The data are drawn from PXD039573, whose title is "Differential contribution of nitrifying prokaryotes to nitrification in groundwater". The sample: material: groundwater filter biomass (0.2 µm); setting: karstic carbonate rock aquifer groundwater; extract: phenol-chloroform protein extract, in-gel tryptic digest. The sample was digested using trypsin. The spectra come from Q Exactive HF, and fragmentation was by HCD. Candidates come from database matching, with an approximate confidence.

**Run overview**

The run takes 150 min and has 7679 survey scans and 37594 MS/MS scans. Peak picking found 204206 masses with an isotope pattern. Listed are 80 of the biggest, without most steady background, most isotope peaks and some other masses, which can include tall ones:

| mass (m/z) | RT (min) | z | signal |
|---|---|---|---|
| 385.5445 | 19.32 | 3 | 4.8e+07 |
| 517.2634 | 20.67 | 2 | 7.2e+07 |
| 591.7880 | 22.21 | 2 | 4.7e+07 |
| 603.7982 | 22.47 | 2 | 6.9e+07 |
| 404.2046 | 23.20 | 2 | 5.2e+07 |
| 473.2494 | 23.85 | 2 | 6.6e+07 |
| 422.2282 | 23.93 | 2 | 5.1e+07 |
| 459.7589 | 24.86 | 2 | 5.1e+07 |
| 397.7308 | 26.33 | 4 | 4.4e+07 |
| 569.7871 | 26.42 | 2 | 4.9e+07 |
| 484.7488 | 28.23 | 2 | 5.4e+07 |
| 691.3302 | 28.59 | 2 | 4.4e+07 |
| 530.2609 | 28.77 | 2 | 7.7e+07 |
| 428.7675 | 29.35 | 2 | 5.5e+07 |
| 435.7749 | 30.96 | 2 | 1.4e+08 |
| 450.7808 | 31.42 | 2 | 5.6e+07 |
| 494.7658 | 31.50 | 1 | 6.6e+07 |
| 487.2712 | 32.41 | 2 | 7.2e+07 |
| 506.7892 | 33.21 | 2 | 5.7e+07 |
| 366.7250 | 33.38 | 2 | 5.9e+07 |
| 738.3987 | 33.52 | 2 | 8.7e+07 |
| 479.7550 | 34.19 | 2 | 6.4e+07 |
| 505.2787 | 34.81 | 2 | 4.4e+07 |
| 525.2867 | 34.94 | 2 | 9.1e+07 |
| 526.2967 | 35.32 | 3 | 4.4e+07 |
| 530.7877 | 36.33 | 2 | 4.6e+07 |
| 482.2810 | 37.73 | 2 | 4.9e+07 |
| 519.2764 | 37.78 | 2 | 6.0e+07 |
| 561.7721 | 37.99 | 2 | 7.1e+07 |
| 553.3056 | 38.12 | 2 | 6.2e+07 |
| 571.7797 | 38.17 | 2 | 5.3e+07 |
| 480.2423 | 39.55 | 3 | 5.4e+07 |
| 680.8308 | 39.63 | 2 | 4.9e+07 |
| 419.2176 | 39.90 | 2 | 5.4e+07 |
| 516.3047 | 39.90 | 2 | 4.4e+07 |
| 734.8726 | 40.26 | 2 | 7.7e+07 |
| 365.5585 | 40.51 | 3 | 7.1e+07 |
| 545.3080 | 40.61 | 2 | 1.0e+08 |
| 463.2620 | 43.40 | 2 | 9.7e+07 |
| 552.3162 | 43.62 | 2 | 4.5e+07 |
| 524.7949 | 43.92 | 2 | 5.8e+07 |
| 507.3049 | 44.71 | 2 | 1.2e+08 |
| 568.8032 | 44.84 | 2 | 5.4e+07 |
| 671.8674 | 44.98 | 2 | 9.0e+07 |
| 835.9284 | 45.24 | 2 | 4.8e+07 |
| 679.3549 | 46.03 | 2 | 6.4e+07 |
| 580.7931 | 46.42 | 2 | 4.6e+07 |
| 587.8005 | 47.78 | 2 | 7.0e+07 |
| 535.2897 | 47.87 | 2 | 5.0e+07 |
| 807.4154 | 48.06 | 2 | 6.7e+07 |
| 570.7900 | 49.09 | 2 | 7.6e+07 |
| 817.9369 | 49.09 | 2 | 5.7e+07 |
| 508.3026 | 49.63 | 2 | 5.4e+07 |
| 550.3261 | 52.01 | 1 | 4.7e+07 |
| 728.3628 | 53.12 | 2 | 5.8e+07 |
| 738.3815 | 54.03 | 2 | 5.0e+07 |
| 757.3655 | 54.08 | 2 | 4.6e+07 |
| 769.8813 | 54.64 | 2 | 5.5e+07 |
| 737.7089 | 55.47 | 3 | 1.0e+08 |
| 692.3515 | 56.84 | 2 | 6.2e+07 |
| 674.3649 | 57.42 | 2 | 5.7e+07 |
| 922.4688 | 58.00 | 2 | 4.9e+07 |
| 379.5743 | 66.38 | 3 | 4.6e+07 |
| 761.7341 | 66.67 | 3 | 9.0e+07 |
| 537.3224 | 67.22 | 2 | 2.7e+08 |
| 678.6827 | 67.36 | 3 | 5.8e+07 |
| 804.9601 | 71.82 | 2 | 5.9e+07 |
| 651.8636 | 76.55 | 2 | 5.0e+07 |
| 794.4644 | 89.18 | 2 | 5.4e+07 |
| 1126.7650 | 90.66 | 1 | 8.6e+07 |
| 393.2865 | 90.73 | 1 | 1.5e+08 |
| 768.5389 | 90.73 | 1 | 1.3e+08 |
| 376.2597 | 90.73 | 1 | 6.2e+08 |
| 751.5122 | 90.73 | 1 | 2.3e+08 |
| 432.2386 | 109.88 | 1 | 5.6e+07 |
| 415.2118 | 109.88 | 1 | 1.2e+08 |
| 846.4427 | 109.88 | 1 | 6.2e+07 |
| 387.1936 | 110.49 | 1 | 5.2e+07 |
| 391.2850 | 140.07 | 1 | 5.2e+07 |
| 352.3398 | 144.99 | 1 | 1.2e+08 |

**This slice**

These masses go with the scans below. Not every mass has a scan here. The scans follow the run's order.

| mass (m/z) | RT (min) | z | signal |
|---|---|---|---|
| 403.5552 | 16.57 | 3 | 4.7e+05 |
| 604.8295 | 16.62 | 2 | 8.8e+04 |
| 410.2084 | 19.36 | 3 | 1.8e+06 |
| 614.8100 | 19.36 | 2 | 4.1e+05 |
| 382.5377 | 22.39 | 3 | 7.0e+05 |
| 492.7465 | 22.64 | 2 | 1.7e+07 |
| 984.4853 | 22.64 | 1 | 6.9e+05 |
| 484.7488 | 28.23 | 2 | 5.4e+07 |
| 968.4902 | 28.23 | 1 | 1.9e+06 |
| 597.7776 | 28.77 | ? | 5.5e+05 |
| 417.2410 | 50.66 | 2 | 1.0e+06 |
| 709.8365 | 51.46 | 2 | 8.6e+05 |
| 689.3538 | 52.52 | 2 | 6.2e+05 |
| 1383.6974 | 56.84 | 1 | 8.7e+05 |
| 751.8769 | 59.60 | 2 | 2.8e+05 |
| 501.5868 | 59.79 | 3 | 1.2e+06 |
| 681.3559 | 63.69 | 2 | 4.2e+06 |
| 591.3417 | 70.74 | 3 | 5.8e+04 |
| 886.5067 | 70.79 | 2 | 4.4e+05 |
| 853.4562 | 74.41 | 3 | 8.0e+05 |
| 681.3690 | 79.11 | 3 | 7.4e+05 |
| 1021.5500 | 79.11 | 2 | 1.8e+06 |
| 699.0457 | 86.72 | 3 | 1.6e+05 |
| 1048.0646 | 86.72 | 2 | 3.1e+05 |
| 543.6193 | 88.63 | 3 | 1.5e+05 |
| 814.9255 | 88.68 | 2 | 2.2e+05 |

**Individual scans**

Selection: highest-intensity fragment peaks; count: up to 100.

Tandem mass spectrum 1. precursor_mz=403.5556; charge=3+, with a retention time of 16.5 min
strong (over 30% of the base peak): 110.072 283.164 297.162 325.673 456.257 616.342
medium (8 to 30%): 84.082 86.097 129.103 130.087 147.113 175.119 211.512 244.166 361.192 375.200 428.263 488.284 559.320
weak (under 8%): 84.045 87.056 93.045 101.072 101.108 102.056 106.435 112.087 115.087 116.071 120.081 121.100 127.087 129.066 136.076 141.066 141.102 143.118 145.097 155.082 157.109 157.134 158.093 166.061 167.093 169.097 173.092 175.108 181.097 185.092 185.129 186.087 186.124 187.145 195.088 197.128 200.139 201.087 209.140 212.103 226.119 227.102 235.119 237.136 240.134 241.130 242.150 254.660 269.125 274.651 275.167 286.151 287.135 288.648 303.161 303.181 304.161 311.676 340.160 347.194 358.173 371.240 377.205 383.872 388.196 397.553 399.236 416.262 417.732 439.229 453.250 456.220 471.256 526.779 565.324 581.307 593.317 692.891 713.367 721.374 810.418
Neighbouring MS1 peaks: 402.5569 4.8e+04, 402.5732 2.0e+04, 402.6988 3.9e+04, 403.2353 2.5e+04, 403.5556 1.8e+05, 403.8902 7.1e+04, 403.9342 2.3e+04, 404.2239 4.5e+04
Sequence: REIGHGALAER
Conf.: near certain
Ion assignments:
  110.072 Imm-H
  456.257 b4
  616.342 y6
  297.162 b5^2+
  325.673 b6^2+
  86.097 Imm-L/I
  175.119 y1
  488.284 y4
  361.192 b7^2+
  375.200 y3
  559.320 y5
  428.263 a4
  377.205 y7^2+
  102.056 Imm-E
  84.045 Imm-E-H2O
  269.125 b2-NH3
  397.553 precursor-H2O^3+
  158.093 y1-NH3
  417.732 b8^2+
  358.173 y3-NH3
  371.240 a3
  399.236 b3
  286.151 b2
  101.072 int. GA-CO
  439.229 b4-NH3
  112.087 Imm-R-NH3
  167.093 int. GH-CO
  287.135 y2-NH3
  242.150 int. GAL
  195.088 int. GH
  185.129 int. AL
  593.317 b5
  304.161 y2
  201.087 int. AE
  173.092 int. AE-CO
  157.134 int. AL-CO
  810.418 y8
  721.374 b7
  157.109 y1-H2O
  453.250 b9^2+
  129.066 int. GA
  288.648 b5-NH3^2+
  471.256 y4-NH3
  565.324 a5
  526.779 y10^2+

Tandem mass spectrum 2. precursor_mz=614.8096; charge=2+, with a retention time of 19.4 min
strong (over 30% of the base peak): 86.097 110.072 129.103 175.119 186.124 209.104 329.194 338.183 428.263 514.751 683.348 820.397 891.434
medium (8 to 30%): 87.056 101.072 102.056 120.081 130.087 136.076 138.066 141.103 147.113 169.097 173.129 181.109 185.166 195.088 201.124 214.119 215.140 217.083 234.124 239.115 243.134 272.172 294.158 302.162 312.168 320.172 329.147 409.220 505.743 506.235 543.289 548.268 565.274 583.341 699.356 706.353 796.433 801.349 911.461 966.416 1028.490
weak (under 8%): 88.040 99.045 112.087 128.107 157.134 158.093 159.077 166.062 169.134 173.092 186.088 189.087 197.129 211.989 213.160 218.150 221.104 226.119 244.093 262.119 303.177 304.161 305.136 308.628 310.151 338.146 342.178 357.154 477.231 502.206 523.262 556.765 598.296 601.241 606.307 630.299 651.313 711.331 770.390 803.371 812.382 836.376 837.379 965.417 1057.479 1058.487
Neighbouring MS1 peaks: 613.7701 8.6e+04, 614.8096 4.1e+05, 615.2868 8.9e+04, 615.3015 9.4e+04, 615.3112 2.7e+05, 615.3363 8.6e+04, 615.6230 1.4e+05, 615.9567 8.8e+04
Sequence: VTHANYDVPGR
Conf.: near certain
Ion assignments:
  110.072 Imm-H
  891.434 y8
  428.263 y4
  514.751 y9^2+
  820.397 y7
  209.104 int. HA
  329.194 y3
  175.119 y1
  338.183 b3
  565.274 y10^2+
  136.076 Imm-Y
  239.115 int. TH
  312.168 y3-NH3
  320.172 b3-H2O
  706.353 y6
  543.289 y5
  173.129 a2
  1028.490 y9
  181.109 int. HA-CO
  87.056 Imm-N
  201.124 b2
  409.220 b4
  801.349 b7
  505.743 y9-H2O^2+
  506.235 b5-NH3
  803.371 y7-NH3
  88.040 Imm-D
  310.151 int. THA
  221.104 int. TH-H2O
  556.765 y10-NH3^2+
  197.129 int. VP
  169.134 int. VP-CO
  523.262 b5
  158.093 y1-NH3
  186.088 int. AN
  112.087 Imm-R-NH3

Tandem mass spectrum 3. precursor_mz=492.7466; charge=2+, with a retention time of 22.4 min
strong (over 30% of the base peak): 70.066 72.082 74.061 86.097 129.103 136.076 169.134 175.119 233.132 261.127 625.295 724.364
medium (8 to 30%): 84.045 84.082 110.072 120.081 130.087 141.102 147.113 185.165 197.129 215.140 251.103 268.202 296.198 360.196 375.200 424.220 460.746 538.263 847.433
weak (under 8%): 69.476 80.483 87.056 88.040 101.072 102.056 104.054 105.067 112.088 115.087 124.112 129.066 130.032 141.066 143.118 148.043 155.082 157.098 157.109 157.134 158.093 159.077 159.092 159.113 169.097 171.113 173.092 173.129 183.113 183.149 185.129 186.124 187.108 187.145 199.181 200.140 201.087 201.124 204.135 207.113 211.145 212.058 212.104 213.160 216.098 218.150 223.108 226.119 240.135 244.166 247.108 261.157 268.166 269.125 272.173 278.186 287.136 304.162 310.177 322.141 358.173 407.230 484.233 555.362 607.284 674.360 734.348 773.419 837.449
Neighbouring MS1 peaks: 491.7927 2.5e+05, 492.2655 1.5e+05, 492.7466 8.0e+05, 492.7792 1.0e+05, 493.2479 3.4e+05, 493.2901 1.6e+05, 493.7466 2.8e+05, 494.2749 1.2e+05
Sequence: M(+15.99)LVSYAER
Conf.: near certain
Ion assignments:
  233.132 a2
  625.295 y5
  86.097 Imm-L/I
  724.364 y6
  72.082 Imm-V
  175.119 y1
  136.076 Imm-Y
  261.127 b2
  360.196 b3
  197.129 b2-CH4SO
  538.263 y4
  296.198 b3-CH4SO
  460.746 precursor-CH4SO^2+
  251.103 int. SY
  375.200 y3
  84.045 Imm-E-H2O
  185.165 int. LV-CO
  837.449 y7
  358.173 y3-NH3
  102.056 Imm-E
  158.093 y1-NH3
  187.108 int. VS
  484.233 precursor-NH3^2+
  287.136 y2-NH3
  304.162 y2
  112.088 Imm-R-NH3
  104.054 Imm-M
  322.141 int. SYA
  201.087 int. AE
  173.092 int. AE-CO
  213.160 int. LV
  223.108 int. SY-CO
  169.097 int. VS-H2O
  157.109 y1-H2O
  159.113 int. VS-CO
  607.284 y5-H2O

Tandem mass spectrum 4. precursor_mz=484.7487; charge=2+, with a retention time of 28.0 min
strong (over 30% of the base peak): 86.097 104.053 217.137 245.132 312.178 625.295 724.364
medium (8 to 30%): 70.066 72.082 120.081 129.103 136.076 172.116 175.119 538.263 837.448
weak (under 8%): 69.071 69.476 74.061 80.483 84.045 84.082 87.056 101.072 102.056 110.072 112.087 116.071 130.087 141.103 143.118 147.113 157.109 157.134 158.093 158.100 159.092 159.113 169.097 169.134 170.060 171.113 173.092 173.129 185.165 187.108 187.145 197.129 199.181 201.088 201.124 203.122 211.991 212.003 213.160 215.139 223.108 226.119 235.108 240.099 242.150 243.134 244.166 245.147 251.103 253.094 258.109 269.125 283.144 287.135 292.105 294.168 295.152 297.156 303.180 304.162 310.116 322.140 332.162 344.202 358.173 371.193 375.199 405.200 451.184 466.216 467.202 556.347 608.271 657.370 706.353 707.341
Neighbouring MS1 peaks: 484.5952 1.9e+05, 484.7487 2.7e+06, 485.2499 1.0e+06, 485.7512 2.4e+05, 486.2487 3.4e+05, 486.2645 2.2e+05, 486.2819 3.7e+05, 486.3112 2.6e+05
Compared with scan 3, the neutral mass is about 16.00 Da lighter. The peaks in common include that scan's y1, y2, y3, y4, y5, y6 and y7. Moved by the same mass: scan 3's b2 to 245.132, b3 to 344.202.
Sequence: MLVSYAER
Conf.: near certain
Ion assignments:
  217.137 a2
  724.364 y6
  625.295 y5
  86.097 Imm-L/I
  245.132 b2
  104.053 Imm-M
  175.119 y1
  72.082 Imm-V
  136.076 Imm-Y
  538.263 y4
  837.448 y7
  185.165 int. LV-CO
  375.199 y3
  187.108 int. VS
  358.173 y3-NH3
  287.135 y2-NH3
  158.093 y1-NH3
  84.045 Imm-E-H2O
  344.202 b3
  706.353 y6-H2O
  213.160 int. LV
  102.056 Imm-E
  157.109 y1-H2O
  159.113 int. VS-CO
  201.088 int. AE
  223.108 int. SY-CO
  112.087 Imm-R-NH3
  608.271 y5-NH3
  173.092 int. AE-CO
  251.103 int. SY
  304.162 y2
  169.097 int. VS-H2O
  707.341 y6-NH3
  235.108 int. YA
  451.184 int. SYAE
  322.140 int. SYA

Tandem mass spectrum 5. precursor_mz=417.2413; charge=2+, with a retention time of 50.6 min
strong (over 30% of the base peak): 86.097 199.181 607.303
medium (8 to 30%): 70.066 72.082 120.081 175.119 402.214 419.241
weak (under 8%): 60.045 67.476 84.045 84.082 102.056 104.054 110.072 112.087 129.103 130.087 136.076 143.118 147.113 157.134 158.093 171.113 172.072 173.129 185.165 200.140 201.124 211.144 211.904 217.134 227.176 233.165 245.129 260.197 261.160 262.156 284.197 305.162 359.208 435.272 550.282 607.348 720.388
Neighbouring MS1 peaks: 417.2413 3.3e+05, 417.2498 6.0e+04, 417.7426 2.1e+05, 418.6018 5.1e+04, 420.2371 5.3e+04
Sequence: LLGMPFR
Conf.: near certain
Ion assignments:
  86.097 Imm-L/I
  607.303 y5
  199.181 a2
  120.081 Imm-F
  175.119 y1
  70.066 Imm-P
  419.241 y3
  402.214 y3-NH3
  227.176 b2
  720.388 y6
  284.197 b3
  104.054 Imm-M
  217.134 int. PF-CO
  245.129 int. PF
  143.118 int. LG-CO
  550.282 y4
  158.093 y1-NH3
  305.162 y2-NH3
  171.113 int. LG
  112.087 Imm-R-NH3

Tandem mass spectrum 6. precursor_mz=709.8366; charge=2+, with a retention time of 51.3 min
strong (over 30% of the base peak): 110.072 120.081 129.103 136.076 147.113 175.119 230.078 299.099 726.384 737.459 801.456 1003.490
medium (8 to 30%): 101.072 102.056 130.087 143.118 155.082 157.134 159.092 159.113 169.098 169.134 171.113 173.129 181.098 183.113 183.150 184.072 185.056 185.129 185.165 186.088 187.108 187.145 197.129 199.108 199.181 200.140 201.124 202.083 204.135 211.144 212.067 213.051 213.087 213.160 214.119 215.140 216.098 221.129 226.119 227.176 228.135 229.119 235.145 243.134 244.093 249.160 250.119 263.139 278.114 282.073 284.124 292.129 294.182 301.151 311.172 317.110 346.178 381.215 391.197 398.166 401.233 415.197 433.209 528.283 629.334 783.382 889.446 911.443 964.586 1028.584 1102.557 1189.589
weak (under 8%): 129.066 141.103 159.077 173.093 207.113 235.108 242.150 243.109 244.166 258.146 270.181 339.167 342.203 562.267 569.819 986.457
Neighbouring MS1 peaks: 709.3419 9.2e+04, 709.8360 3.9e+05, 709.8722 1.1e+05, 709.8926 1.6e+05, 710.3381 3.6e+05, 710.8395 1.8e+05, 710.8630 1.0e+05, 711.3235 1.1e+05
Sequence: NDSVNYPTFSFK
Conf.: near certain
Ion assignments:
  726.384 y6
  136.076 Imm-Y
  230.078 b2
  299.099 b3-H2O
  120.081 Imm-F
  129.103 y1-H2O
  1003.490 y8
  147.113 y1
  889.446 y7
  317.110 b3
  130.087 y1-NH3
  381.215 y3
  202.083 a2
  528.283 y4
  1102.557 y9
  1189.589 y10
  398.166 b4-H2O
  294.182 y2
  213.051 b2-NH3
  212.067 b2-H2O
  629.334 y5
  346.178 int. PTF
  301.151 int. SVN
  433.209 int. PTFS
  986.457 y8-NH3

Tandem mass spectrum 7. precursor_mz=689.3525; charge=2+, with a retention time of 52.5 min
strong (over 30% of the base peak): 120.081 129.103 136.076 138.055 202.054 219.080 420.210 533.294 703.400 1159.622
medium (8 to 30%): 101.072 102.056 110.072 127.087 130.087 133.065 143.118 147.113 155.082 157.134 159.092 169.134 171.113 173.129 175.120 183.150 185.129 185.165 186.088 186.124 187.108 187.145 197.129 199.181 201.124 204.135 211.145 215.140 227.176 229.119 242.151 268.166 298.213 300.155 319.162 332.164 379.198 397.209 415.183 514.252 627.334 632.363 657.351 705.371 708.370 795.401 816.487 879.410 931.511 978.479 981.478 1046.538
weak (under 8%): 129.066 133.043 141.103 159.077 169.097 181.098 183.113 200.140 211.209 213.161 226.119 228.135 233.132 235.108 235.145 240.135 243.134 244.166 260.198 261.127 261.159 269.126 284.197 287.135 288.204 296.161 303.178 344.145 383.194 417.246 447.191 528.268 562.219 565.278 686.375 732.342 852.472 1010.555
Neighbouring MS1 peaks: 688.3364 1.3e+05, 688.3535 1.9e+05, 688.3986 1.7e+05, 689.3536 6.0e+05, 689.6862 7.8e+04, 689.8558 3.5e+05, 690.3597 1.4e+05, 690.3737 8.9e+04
Sequence: AM(+15.99)LDDIAVLTDGK
Conf.: near certain
Ion assignments:
  219.080 b2
  129.103 y1-H2O
  533.294 y5
  1159.622 y11
  703.400 y7
  420.210 y4
  204.135 y2
  147.113 y1
  155.082 b2-CH4SO
  1046.538 y10
  632.363 y6
  319.162 y3
  931.511 y9
  130.087 y1-NH3
  415.183 int. DDIA
  186.124 y2-H2O
  657.351 precursor-CH4SO^2+
  268.166 b3-CH4SO
  300.155 int. DIA
  332.164 b3
  816.487 y8
  187.108 y2-NH3
  284.197 int. IAV
  562.219 b5
  447.191 b4
  344.145 int. LDD
  686.375 y7-NH3
  383.194 b4-CH4SO

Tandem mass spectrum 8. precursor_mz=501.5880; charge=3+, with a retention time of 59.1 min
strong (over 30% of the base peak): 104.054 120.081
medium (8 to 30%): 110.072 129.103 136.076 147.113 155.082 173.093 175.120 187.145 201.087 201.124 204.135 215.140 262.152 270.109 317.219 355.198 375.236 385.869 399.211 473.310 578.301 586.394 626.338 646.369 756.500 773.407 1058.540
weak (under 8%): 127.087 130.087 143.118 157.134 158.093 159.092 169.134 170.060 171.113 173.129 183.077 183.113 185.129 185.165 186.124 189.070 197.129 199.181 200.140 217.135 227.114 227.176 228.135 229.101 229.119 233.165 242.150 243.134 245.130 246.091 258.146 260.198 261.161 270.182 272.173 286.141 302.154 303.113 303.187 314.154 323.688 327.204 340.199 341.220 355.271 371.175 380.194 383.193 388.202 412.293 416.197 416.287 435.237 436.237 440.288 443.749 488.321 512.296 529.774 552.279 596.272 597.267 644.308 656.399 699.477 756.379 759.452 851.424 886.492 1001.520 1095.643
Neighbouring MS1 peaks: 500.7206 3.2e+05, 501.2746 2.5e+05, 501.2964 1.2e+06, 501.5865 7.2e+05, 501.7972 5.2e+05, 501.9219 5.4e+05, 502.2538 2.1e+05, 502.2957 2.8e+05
Sequence: EAFPGDIFNLHSR
Conf.: near certain
Ion assignments:
  120.081 Imm-F
  773.407 y6
  270.109 int. PGD
  385.869 y10^3+
  399.211 y3
  175.120 y1
  626.338 y5
  173.093 a2
  201.087 b2
  1058.540 y9
  110.072 Imm-H
  578.301 y10^2+
  262.152 y2
  183.077 b2-H2O
  512.296 y4
  529.774 y9^2+
  383.193 int. PGDI
  886.492 y7
  1001.520 y8
  286.141 int. GDI
  435.237 y7-NH3^2+
  644.308 int. PGDIFN
  443.749 y7^2+
  158.093 y1-NH3
  756.379 y6-NH3
Probably co-isolated: GGMGLLGVIGK, 2+, precursor 501.30. Ions: y1 147.113, y2 204.135, b3 246.091, b4 303.113, y3 317.219, b5 416.197, y4 416.287, y5 473.310, y6 586.394, y7 699.477, y8 756.500

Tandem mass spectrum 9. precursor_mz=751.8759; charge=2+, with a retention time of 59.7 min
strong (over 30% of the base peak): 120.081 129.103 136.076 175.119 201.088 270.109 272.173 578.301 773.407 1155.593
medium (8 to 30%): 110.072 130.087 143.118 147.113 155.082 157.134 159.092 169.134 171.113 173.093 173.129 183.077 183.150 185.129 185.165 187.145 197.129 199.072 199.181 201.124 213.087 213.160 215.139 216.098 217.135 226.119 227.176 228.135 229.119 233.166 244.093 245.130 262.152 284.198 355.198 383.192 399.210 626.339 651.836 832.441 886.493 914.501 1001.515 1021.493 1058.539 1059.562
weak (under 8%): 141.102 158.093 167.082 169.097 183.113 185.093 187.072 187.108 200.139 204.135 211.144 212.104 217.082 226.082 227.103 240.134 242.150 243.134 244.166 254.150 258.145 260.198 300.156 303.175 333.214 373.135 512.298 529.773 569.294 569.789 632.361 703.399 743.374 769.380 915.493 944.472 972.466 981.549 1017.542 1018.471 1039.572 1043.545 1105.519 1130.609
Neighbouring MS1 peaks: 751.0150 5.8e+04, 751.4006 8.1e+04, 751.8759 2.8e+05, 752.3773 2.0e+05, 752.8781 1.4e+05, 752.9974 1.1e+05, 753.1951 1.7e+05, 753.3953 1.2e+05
Same neutral mass as scan 8, at another charge. Recurring here: that scan's y4, y5, y6, y7, y8, y9, y9^2+ and y10^2+.
Sequence: EAFPGDIFNLHSR
Conf.: near certain
Ion assignments:
  120.081 Imm-F
  1155.593 y10
  578.301 y10^2+
  201.088 b2
  773.407 y6
  270.109 int. PGD
  175.119 y1
  1058.539 y9
  110.072 Imm-H
  886.493 y7
  626.339 y5
  173.093 a2
  183.077 b2-H2O
  399.210 y3
  651.836 y11^2+
  262.152 y2
  1001.515 y8
  383.192 int. PGDI
  512.298 y4
  569.789 y10-NH3^2+
  569.294 y10-H2O^2+
  529.773 y9^2+
  158.093 y1-NH3

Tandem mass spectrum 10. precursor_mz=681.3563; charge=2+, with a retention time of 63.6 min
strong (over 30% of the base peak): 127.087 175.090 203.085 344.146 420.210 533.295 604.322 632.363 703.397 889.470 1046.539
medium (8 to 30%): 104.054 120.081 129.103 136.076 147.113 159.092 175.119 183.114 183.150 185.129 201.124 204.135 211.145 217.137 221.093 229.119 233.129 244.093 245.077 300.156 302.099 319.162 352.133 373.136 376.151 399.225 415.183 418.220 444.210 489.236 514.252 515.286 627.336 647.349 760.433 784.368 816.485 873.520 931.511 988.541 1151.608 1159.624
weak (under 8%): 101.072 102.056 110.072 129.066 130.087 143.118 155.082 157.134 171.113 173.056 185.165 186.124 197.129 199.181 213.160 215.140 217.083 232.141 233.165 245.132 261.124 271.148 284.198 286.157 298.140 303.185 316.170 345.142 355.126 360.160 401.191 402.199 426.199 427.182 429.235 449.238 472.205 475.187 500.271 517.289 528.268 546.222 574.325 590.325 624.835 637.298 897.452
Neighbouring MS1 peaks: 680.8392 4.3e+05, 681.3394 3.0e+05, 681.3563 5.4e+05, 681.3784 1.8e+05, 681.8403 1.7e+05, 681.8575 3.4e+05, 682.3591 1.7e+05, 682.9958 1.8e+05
Against scan 7, this peptide measures about 15.99 Da lighter. The peaks in common include scan 7's y4, y5, y6, y7, y8, y9, y10 and y11. Moved by the same mass: scan 7's b2 to 203.085, b3 to 316.170, b5 to 546.222.
Sequence: AMLDDIAVLTDGK
Conf.: near certain
Ion assignments:
  175.090 a2
  203.085 b2
  703.397 y7
  533.295 y5
  344.146 int. LDD
  420.210 y4
  1046.539 y10
  632.363 y6
  204.135 y2
  1159.624 y11
  129.103 y1-H2O
  415.183 int. DDIA
  931.511 y9
  104.054 Imm-M
  319.162 y3
  816.485 y8
  300.156 int. DIA
  147.113 y1
  399.225 int. DIAV
  515.286 y5-H2O
  429.235 int. VLTD
  284.198 int. IAV
  546.222 b5
  316.170 b3
  475.187 int. MLDD
  186.124 y2-H2O
  360.160 int. MLD
  130.087 y1-NH3
  402.199 y4-H2O

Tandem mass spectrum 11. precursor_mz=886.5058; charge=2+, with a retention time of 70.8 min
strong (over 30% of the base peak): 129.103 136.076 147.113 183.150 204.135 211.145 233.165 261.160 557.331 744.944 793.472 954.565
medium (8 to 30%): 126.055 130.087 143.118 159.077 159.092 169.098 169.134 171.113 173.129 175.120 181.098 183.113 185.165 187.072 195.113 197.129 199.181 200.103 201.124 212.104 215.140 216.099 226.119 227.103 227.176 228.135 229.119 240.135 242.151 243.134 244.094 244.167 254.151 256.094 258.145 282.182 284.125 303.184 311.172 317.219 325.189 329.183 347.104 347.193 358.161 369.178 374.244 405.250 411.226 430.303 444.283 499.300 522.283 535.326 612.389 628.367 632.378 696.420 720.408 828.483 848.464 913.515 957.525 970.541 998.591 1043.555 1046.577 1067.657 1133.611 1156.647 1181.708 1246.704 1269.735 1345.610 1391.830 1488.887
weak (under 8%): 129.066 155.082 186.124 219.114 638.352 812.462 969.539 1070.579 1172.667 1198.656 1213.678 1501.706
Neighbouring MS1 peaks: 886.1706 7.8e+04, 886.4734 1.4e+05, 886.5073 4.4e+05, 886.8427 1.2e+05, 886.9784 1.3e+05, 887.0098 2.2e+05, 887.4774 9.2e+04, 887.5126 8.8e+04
Sequence: DAPPPLNLPQEGILLGK
Conf.: near certain
Ion assignments:
  793.472 y15^2+
  744.944 y14^2+
  129.103 y1-H2O
  954.565 y9
  147.113 y1
  204.135 y2
  1488.887 y14
  1391.830 y13
  632.378 int. PPPLNL
  130.087 y1-NH3
  317.219 y3
  1043.555 b10
  430.303 y4
  187.072 b2
  284.125 b3
  325.189 int. PLN
  1067.657 y10
  535.326 int. PPLNL
  405.250 int. PPPL
  159.077 a2
  696.420 y13^2+
  638.352 int. PQEGIL
  186.124 y2-H2O

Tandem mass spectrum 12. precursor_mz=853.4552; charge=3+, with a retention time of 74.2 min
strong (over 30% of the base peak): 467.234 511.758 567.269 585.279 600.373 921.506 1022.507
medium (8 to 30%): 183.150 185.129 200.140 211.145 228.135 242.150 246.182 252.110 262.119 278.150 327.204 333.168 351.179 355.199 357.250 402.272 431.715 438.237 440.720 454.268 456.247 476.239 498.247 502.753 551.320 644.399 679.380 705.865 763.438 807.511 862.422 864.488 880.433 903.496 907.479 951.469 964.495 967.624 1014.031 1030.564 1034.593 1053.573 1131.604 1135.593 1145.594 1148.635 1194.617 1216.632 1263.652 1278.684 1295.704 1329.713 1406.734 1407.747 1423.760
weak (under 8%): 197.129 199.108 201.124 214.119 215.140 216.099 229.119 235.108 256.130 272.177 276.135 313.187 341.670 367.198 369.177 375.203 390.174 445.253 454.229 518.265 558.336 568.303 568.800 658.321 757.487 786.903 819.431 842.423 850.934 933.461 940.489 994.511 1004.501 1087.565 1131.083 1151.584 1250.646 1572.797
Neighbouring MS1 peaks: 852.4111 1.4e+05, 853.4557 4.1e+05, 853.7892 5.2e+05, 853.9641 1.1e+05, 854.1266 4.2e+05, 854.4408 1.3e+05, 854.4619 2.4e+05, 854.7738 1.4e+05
Sequence: HNVFSPPTAALQFNLGTYPTGVVK
Conf.: near certain
Ion assignments:
  921.506 y9
  600.373 y6
  467.234 b9-H2O^2+
  1022.507 b10
  511.758 b10^2+
  585.279 b5
  567.269 b5-H2O
  763.438 y7
  252.110 b2
  1148.635 y11
  1034.593 y10
  1295.704 y12
  1135.593 b11
  351.179 b3
  951.469 b9
  242.150 int. LQ
  498.247 b4
  246.182 y2
  476.239 b9^2+
  864.488 y8
  502.753 b10-H2O^2+
  355.199 int. PTGV
  1263.652 b12
  431.715 b8-H2O^2+
  262.119 int. FN
  185.129 int. AL
  438.237 int. PPTAA
  454.268 int. PTAAL
  402.272 y4
  1407.747 y13-NH3 iso1
  862.422 b8-H2O
  333.168 b3-H2O
  1423.760 y13
  440.720 b8^2+
  1131.604 y11-NH3
  228.135 int. NL
  903.496 y9-H2O
  551.320 int. PPTAAL
  880.433 b8
  1406.734 y13-NH3
  1278.684 y12-NH3
  705.865 b13^2+
  200.140 int. NL-CO
  1004.501 b10-H2O
  819.431 b15^2+
  568.800 b11^2+ iso1
  568.303 b11^2+
  375.203 int. FNL
  933.461 b9-H2O
  235.108 int. FS
  367.198 int. PPTA
  199.108 int. PT
  313.187 int. ALQ
  276.135 int. QF
  214.119 int. NV
  994.511 a10
  256.130 int. PTG
  341.670 b6^2+

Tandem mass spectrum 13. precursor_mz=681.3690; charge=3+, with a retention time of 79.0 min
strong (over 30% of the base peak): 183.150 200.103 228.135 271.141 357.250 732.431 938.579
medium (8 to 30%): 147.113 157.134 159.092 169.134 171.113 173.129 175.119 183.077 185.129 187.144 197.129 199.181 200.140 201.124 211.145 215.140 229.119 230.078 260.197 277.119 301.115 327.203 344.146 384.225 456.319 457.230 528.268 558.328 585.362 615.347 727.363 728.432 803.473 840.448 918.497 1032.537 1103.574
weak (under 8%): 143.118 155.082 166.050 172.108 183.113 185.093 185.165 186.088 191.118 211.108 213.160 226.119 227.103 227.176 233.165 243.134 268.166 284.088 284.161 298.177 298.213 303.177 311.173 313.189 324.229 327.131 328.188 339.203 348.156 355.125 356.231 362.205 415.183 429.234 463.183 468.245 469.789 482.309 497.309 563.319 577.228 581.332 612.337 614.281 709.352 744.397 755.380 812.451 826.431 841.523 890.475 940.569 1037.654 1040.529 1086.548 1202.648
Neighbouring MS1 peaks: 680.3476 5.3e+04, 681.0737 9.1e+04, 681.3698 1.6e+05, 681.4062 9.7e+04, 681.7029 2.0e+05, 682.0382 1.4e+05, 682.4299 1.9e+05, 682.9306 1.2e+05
Sequence: AQAILDDIVANDAFEVPIK
Conf.: near certain
Ion assignments:
  357.250 y3
  200.103 b2
  271.141 b3
  732.431 y6
  727.363 b7
  147.113 y1
  456.319 y4
  344.146 int. LDD
  384.225 b4
  1103.574 y10
  301.115 int. AND
  803.473 y7
  183.077 b2-NH3
  1032.537 y9
  918.497 y8
  840.448 b8
  585.362 y5
  457.230 int. ILDD
  260.197 y2
  1202.648 y11
  313.189 int. QAI
  356.231 a4
  497.309 b5
  1086.548 y10-NH3
  298.213 int. AIL
  612.337 b6
  812.451 a8
  709.352 b7-H2O
  463.183 int. DAFE
  328.188 int. DIV
  172.108 a2
  348.156 int. AFE

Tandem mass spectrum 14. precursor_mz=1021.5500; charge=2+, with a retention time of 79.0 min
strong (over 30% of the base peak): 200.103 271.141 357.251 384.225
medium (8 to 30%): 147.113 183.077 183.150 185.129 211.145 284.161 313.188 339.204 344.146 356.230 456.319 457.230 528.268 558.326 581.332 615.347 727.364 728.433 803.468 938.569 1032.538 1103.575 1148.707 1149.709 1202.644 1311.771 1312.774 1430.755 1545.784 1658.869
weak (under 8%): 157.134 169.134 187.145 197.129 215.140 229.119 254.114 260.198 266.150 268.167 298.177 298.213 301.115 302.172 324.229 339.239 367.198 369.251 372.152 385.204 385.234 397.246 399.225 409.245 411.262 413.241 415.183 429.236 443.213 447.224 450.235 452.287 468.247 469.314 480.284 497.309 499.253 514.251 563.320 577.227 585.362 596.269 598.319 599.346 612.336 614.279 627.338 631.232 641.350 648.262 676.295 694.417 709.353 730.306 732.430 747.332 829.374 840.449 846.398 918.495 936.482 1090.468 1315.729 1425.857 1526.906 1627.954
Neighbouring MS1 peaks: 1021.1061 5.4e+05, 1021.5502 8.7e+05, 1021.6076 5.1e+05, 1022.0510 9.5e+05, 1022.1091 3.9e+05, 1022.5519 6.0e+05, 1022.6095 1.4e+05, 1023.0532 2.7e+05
Same neutral mass as scan 13, in a different charge state and at about the same time. Shared peaks include that scan's y4, y5, y6, y7, y8, y9, y10 and y11.
Sequence: AQAILDDIVANDAFEVPIK
Conf.: near certain
Ion assignments:
  271.141 b3
  357.251 y3
  200.103 b2
  384.225 b4
  1103.575 y10
  1202.644 y11
  456.319 y4
  356.230 a4
  1658.869 y15
  1545.784 y14
  183.150 int. PI-CO
  344.146 int. LDD
  211.145 int. PI
  147.113 y1
  183.077 b2-NH3
  1032.538 y9
  803.468 y7
  313.188 int. QAI
  727.364 b7
  185.129 int. AI
  1430.755 y13
  457.230 int. ILDD
  732.430 y6
  157.134 int. AI-CO
  367.198 b4-NH3
  585.362 y5
  1315.729 y12
  298.213 int. AIL
  260.198 y2
  254.114 b3-NH3
  497.309 b5
  709.353 b7-H2O
  480.284 b5-NH3
  840.449 b8
  443.213 int. DDIV
  301.115 int. AND
  918.495 y8
  229.119 int. LD
  197.129 int. VP
  413.241 int. AILD
  399.225 int. DIVA
  469.314 a5
  612.336 b6
  372.152 int. ANDA
  169.134 int. VP-CO
  447.224 int. AFEV
  339.239 y3-H2O

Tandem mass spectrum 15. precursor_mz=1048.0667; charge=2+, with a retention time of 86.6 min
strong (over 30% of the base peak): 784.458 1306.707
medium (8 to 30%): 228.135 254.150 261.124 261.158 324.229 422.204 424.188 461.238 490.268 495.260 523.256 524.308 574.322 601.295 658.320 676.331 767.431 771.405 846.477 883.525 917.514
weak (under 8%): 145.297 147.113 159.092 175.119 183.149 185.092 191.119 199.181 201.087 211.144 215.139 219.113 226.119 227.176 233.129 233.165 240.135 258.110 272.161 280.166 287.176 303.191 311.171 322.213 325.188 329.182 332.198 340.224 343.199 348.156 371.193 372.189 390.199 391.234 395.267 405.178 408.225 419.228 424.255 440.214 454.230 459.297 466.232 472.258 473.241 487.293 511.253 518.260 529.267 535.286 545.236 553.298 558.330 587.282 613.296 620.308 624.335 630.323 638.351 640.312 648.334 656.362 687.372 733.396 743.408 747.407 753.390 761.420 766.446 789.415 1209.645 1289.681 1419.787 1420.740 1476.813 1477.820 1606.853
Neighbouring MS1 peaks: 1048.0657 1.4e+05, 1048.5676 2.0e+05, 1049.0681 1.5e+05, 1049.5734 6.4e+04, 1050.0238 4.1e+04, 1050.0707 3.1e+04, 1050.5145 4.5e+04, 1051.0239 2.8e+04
Sequence: GTLFAEGIPYYVPLLAENK
Conf.: near certain
Ion assignments:
  784.458 y7
  1306.707 y11
  658.320 b7-H2O
  523.256 int. PYYV
  424.188 int. PYY
  254.150 b3-H2O
  461.238 y4
  771.405 b8-H2O
  261.124 int. PY
  524.308 int. PLLAE
  883.525 y8
  261.158 y2
  574.322 y5
  324.229 int. PLL
  767.431 y7-NH3
  490.268 b5
  676.331 b7
  601.295 b6-H2O
  1477.820 y13 iso1
  733.396 int. PYYVPL
  472.258 b5-H2O
  258.110 int. AEG
  395.267 int. PLLA
  211.144 int. IP
  219.113 int. FA
  761.420 a8
  1476.813 y13
  272.161 b3
  199.181 int. LL-CO
  405.178 int. FAEG
  648.334 a7
  638.351 int. PLLAEN
  215.139 int. TL
  183.149 int. IP-CO
  391.234 a4
  1419.787 y12
  766.446 y7-H2O
  372.189 y3-H2O
  227.176 int. LL
  1209.645 y10
  201.087 int. AE
  390.199 y3
  147.113 y1
  233.129 int. PY-CO
  371.193 int. AEGI
  1289.681 y11-NH3
  620.308 int. PYYVP
  789.415 b8
  332.198 int. LFA
  348.156 int. FAE
  419.228 b4
  191.119 int. FA-CO

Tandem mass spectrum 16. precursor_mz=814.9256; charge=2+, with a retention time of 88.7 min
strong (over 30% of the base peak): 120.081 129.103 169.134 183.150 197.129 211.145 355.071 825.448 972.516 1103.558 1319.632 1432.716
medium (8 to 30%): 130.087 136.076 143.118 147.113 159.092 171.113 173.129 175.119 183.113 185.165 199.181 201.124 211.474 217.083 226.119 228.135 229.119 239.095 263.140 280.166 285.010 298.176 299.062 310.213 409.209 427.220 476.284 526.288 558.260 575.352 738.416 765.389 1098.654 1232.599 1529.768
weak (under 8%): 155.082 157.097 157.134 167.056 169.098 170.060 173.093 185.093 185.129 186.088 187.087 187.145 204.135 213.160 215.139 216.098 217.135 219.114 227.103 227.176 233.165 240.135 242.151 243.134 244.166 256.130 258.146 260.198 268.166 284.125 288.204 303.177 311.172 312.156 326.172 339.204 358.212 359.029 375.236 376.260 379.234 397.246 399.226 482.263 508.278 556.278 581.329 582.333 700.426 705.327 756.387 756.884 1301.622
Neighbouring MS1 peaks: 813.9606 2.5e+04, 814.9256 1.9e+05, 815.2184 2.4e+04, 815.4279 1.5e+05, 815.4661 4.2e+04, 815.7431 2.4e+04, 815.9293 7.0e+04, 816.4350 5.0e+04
Sequence: VPLSEMFSYVTSLR
Conf.: near certain
Ion assignments:
  1319.632 y11
  972.516 y8
  197.129 b2
  183.150 int. PL-CO
  1103.558 y9
  825.448 y7
  1432.716 y12
  169.134 a2
  120.081 Imm-F
  211.145 int. PL
  1232.599 y10
  175.119 y1
  136.076 Imm-Y
  201.124 int. LS
  427.220 int. PLSE
  298.176 int. PLS
  765.389 y13^2+
  738.416 y6
  476.284 y4
  310.213 b3
  217.083 int. SE
  173.129 int. LS-CO
  1529.768 y13
  575.352 y5
  558.260 int. PLSEM
  526.288 b5
  263.140 int. YV
  280.166 int. PLS-H2O
  183.113 int. LS-H2O
  756.884 y13-H2O^2+ iso1
  397.246 b4
  1301.622 y11-H2O
  756.387 y13-H2O^2+
  508.278 b5-H2O
  705.327 int. PLSEMF
  375.236 y3
  358.212 y3-NH3
  379.234 b4-H2O
  288.204 y2

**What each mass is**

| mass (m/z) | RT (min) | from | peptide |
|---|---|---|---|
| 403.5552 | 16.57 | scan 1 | REIGHGALAER |
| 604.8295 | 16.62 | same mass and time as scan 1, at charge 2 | REIGHGALAER |
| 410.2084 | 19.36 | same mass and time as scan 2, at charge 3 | VTHANYDVPGR |
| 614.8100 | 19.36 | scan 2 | VTHANYDVPGR |
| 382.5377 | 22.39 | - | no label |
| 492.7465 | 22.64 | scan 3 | M(+15.99)LVSYAER |
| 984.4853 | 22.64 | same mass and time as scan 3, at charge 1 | M(+15.99)LVSYAER |
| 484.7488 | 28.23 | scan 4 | MLVSYAER |
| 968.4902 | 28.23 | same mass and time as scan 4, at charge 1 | MLVSYAER |
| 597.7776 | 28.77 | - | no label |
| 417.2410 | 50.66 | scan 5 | LLGMPFR |
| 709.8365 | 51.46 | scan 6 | NDSVNYPTFSFK |
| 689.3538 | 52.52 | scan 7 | AM(+15.99)LDDIAVLTDGK |
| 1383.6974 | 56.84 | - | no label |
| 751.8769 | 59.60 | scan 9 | EAFPGDIFNLHSR |
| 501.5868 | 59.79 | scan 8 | EAFPGDIFNLHSR |
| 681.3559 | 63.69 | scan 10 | AMLDDIAVLTDGK |
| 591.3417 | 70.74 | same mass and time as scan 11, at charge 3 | DAPPPLNLPQEGILLGK |
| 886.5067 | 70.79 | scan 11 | DAPPPLNLPQEGILLGK |
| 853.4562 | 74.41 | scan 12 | HNVFSPPTAALQFNLGTYPTGVVK |
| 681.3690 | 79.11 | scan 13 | AQAILDDIVANDAFEVPIK |
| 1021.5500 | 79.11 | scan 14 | AQAILDDIVANDAFEVPIK |
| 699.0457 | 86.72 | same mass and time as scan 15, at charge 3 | GTLFAEGIPYYVPLLAENK |
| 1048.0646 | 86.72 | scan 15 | GTLFAEGIPYYVPLLAENK |
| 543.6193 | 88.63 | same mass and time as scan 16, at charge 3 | VPLSEMFSYVTSLR |
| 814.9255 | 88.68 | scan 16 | VPLSEMFSYVTSLR |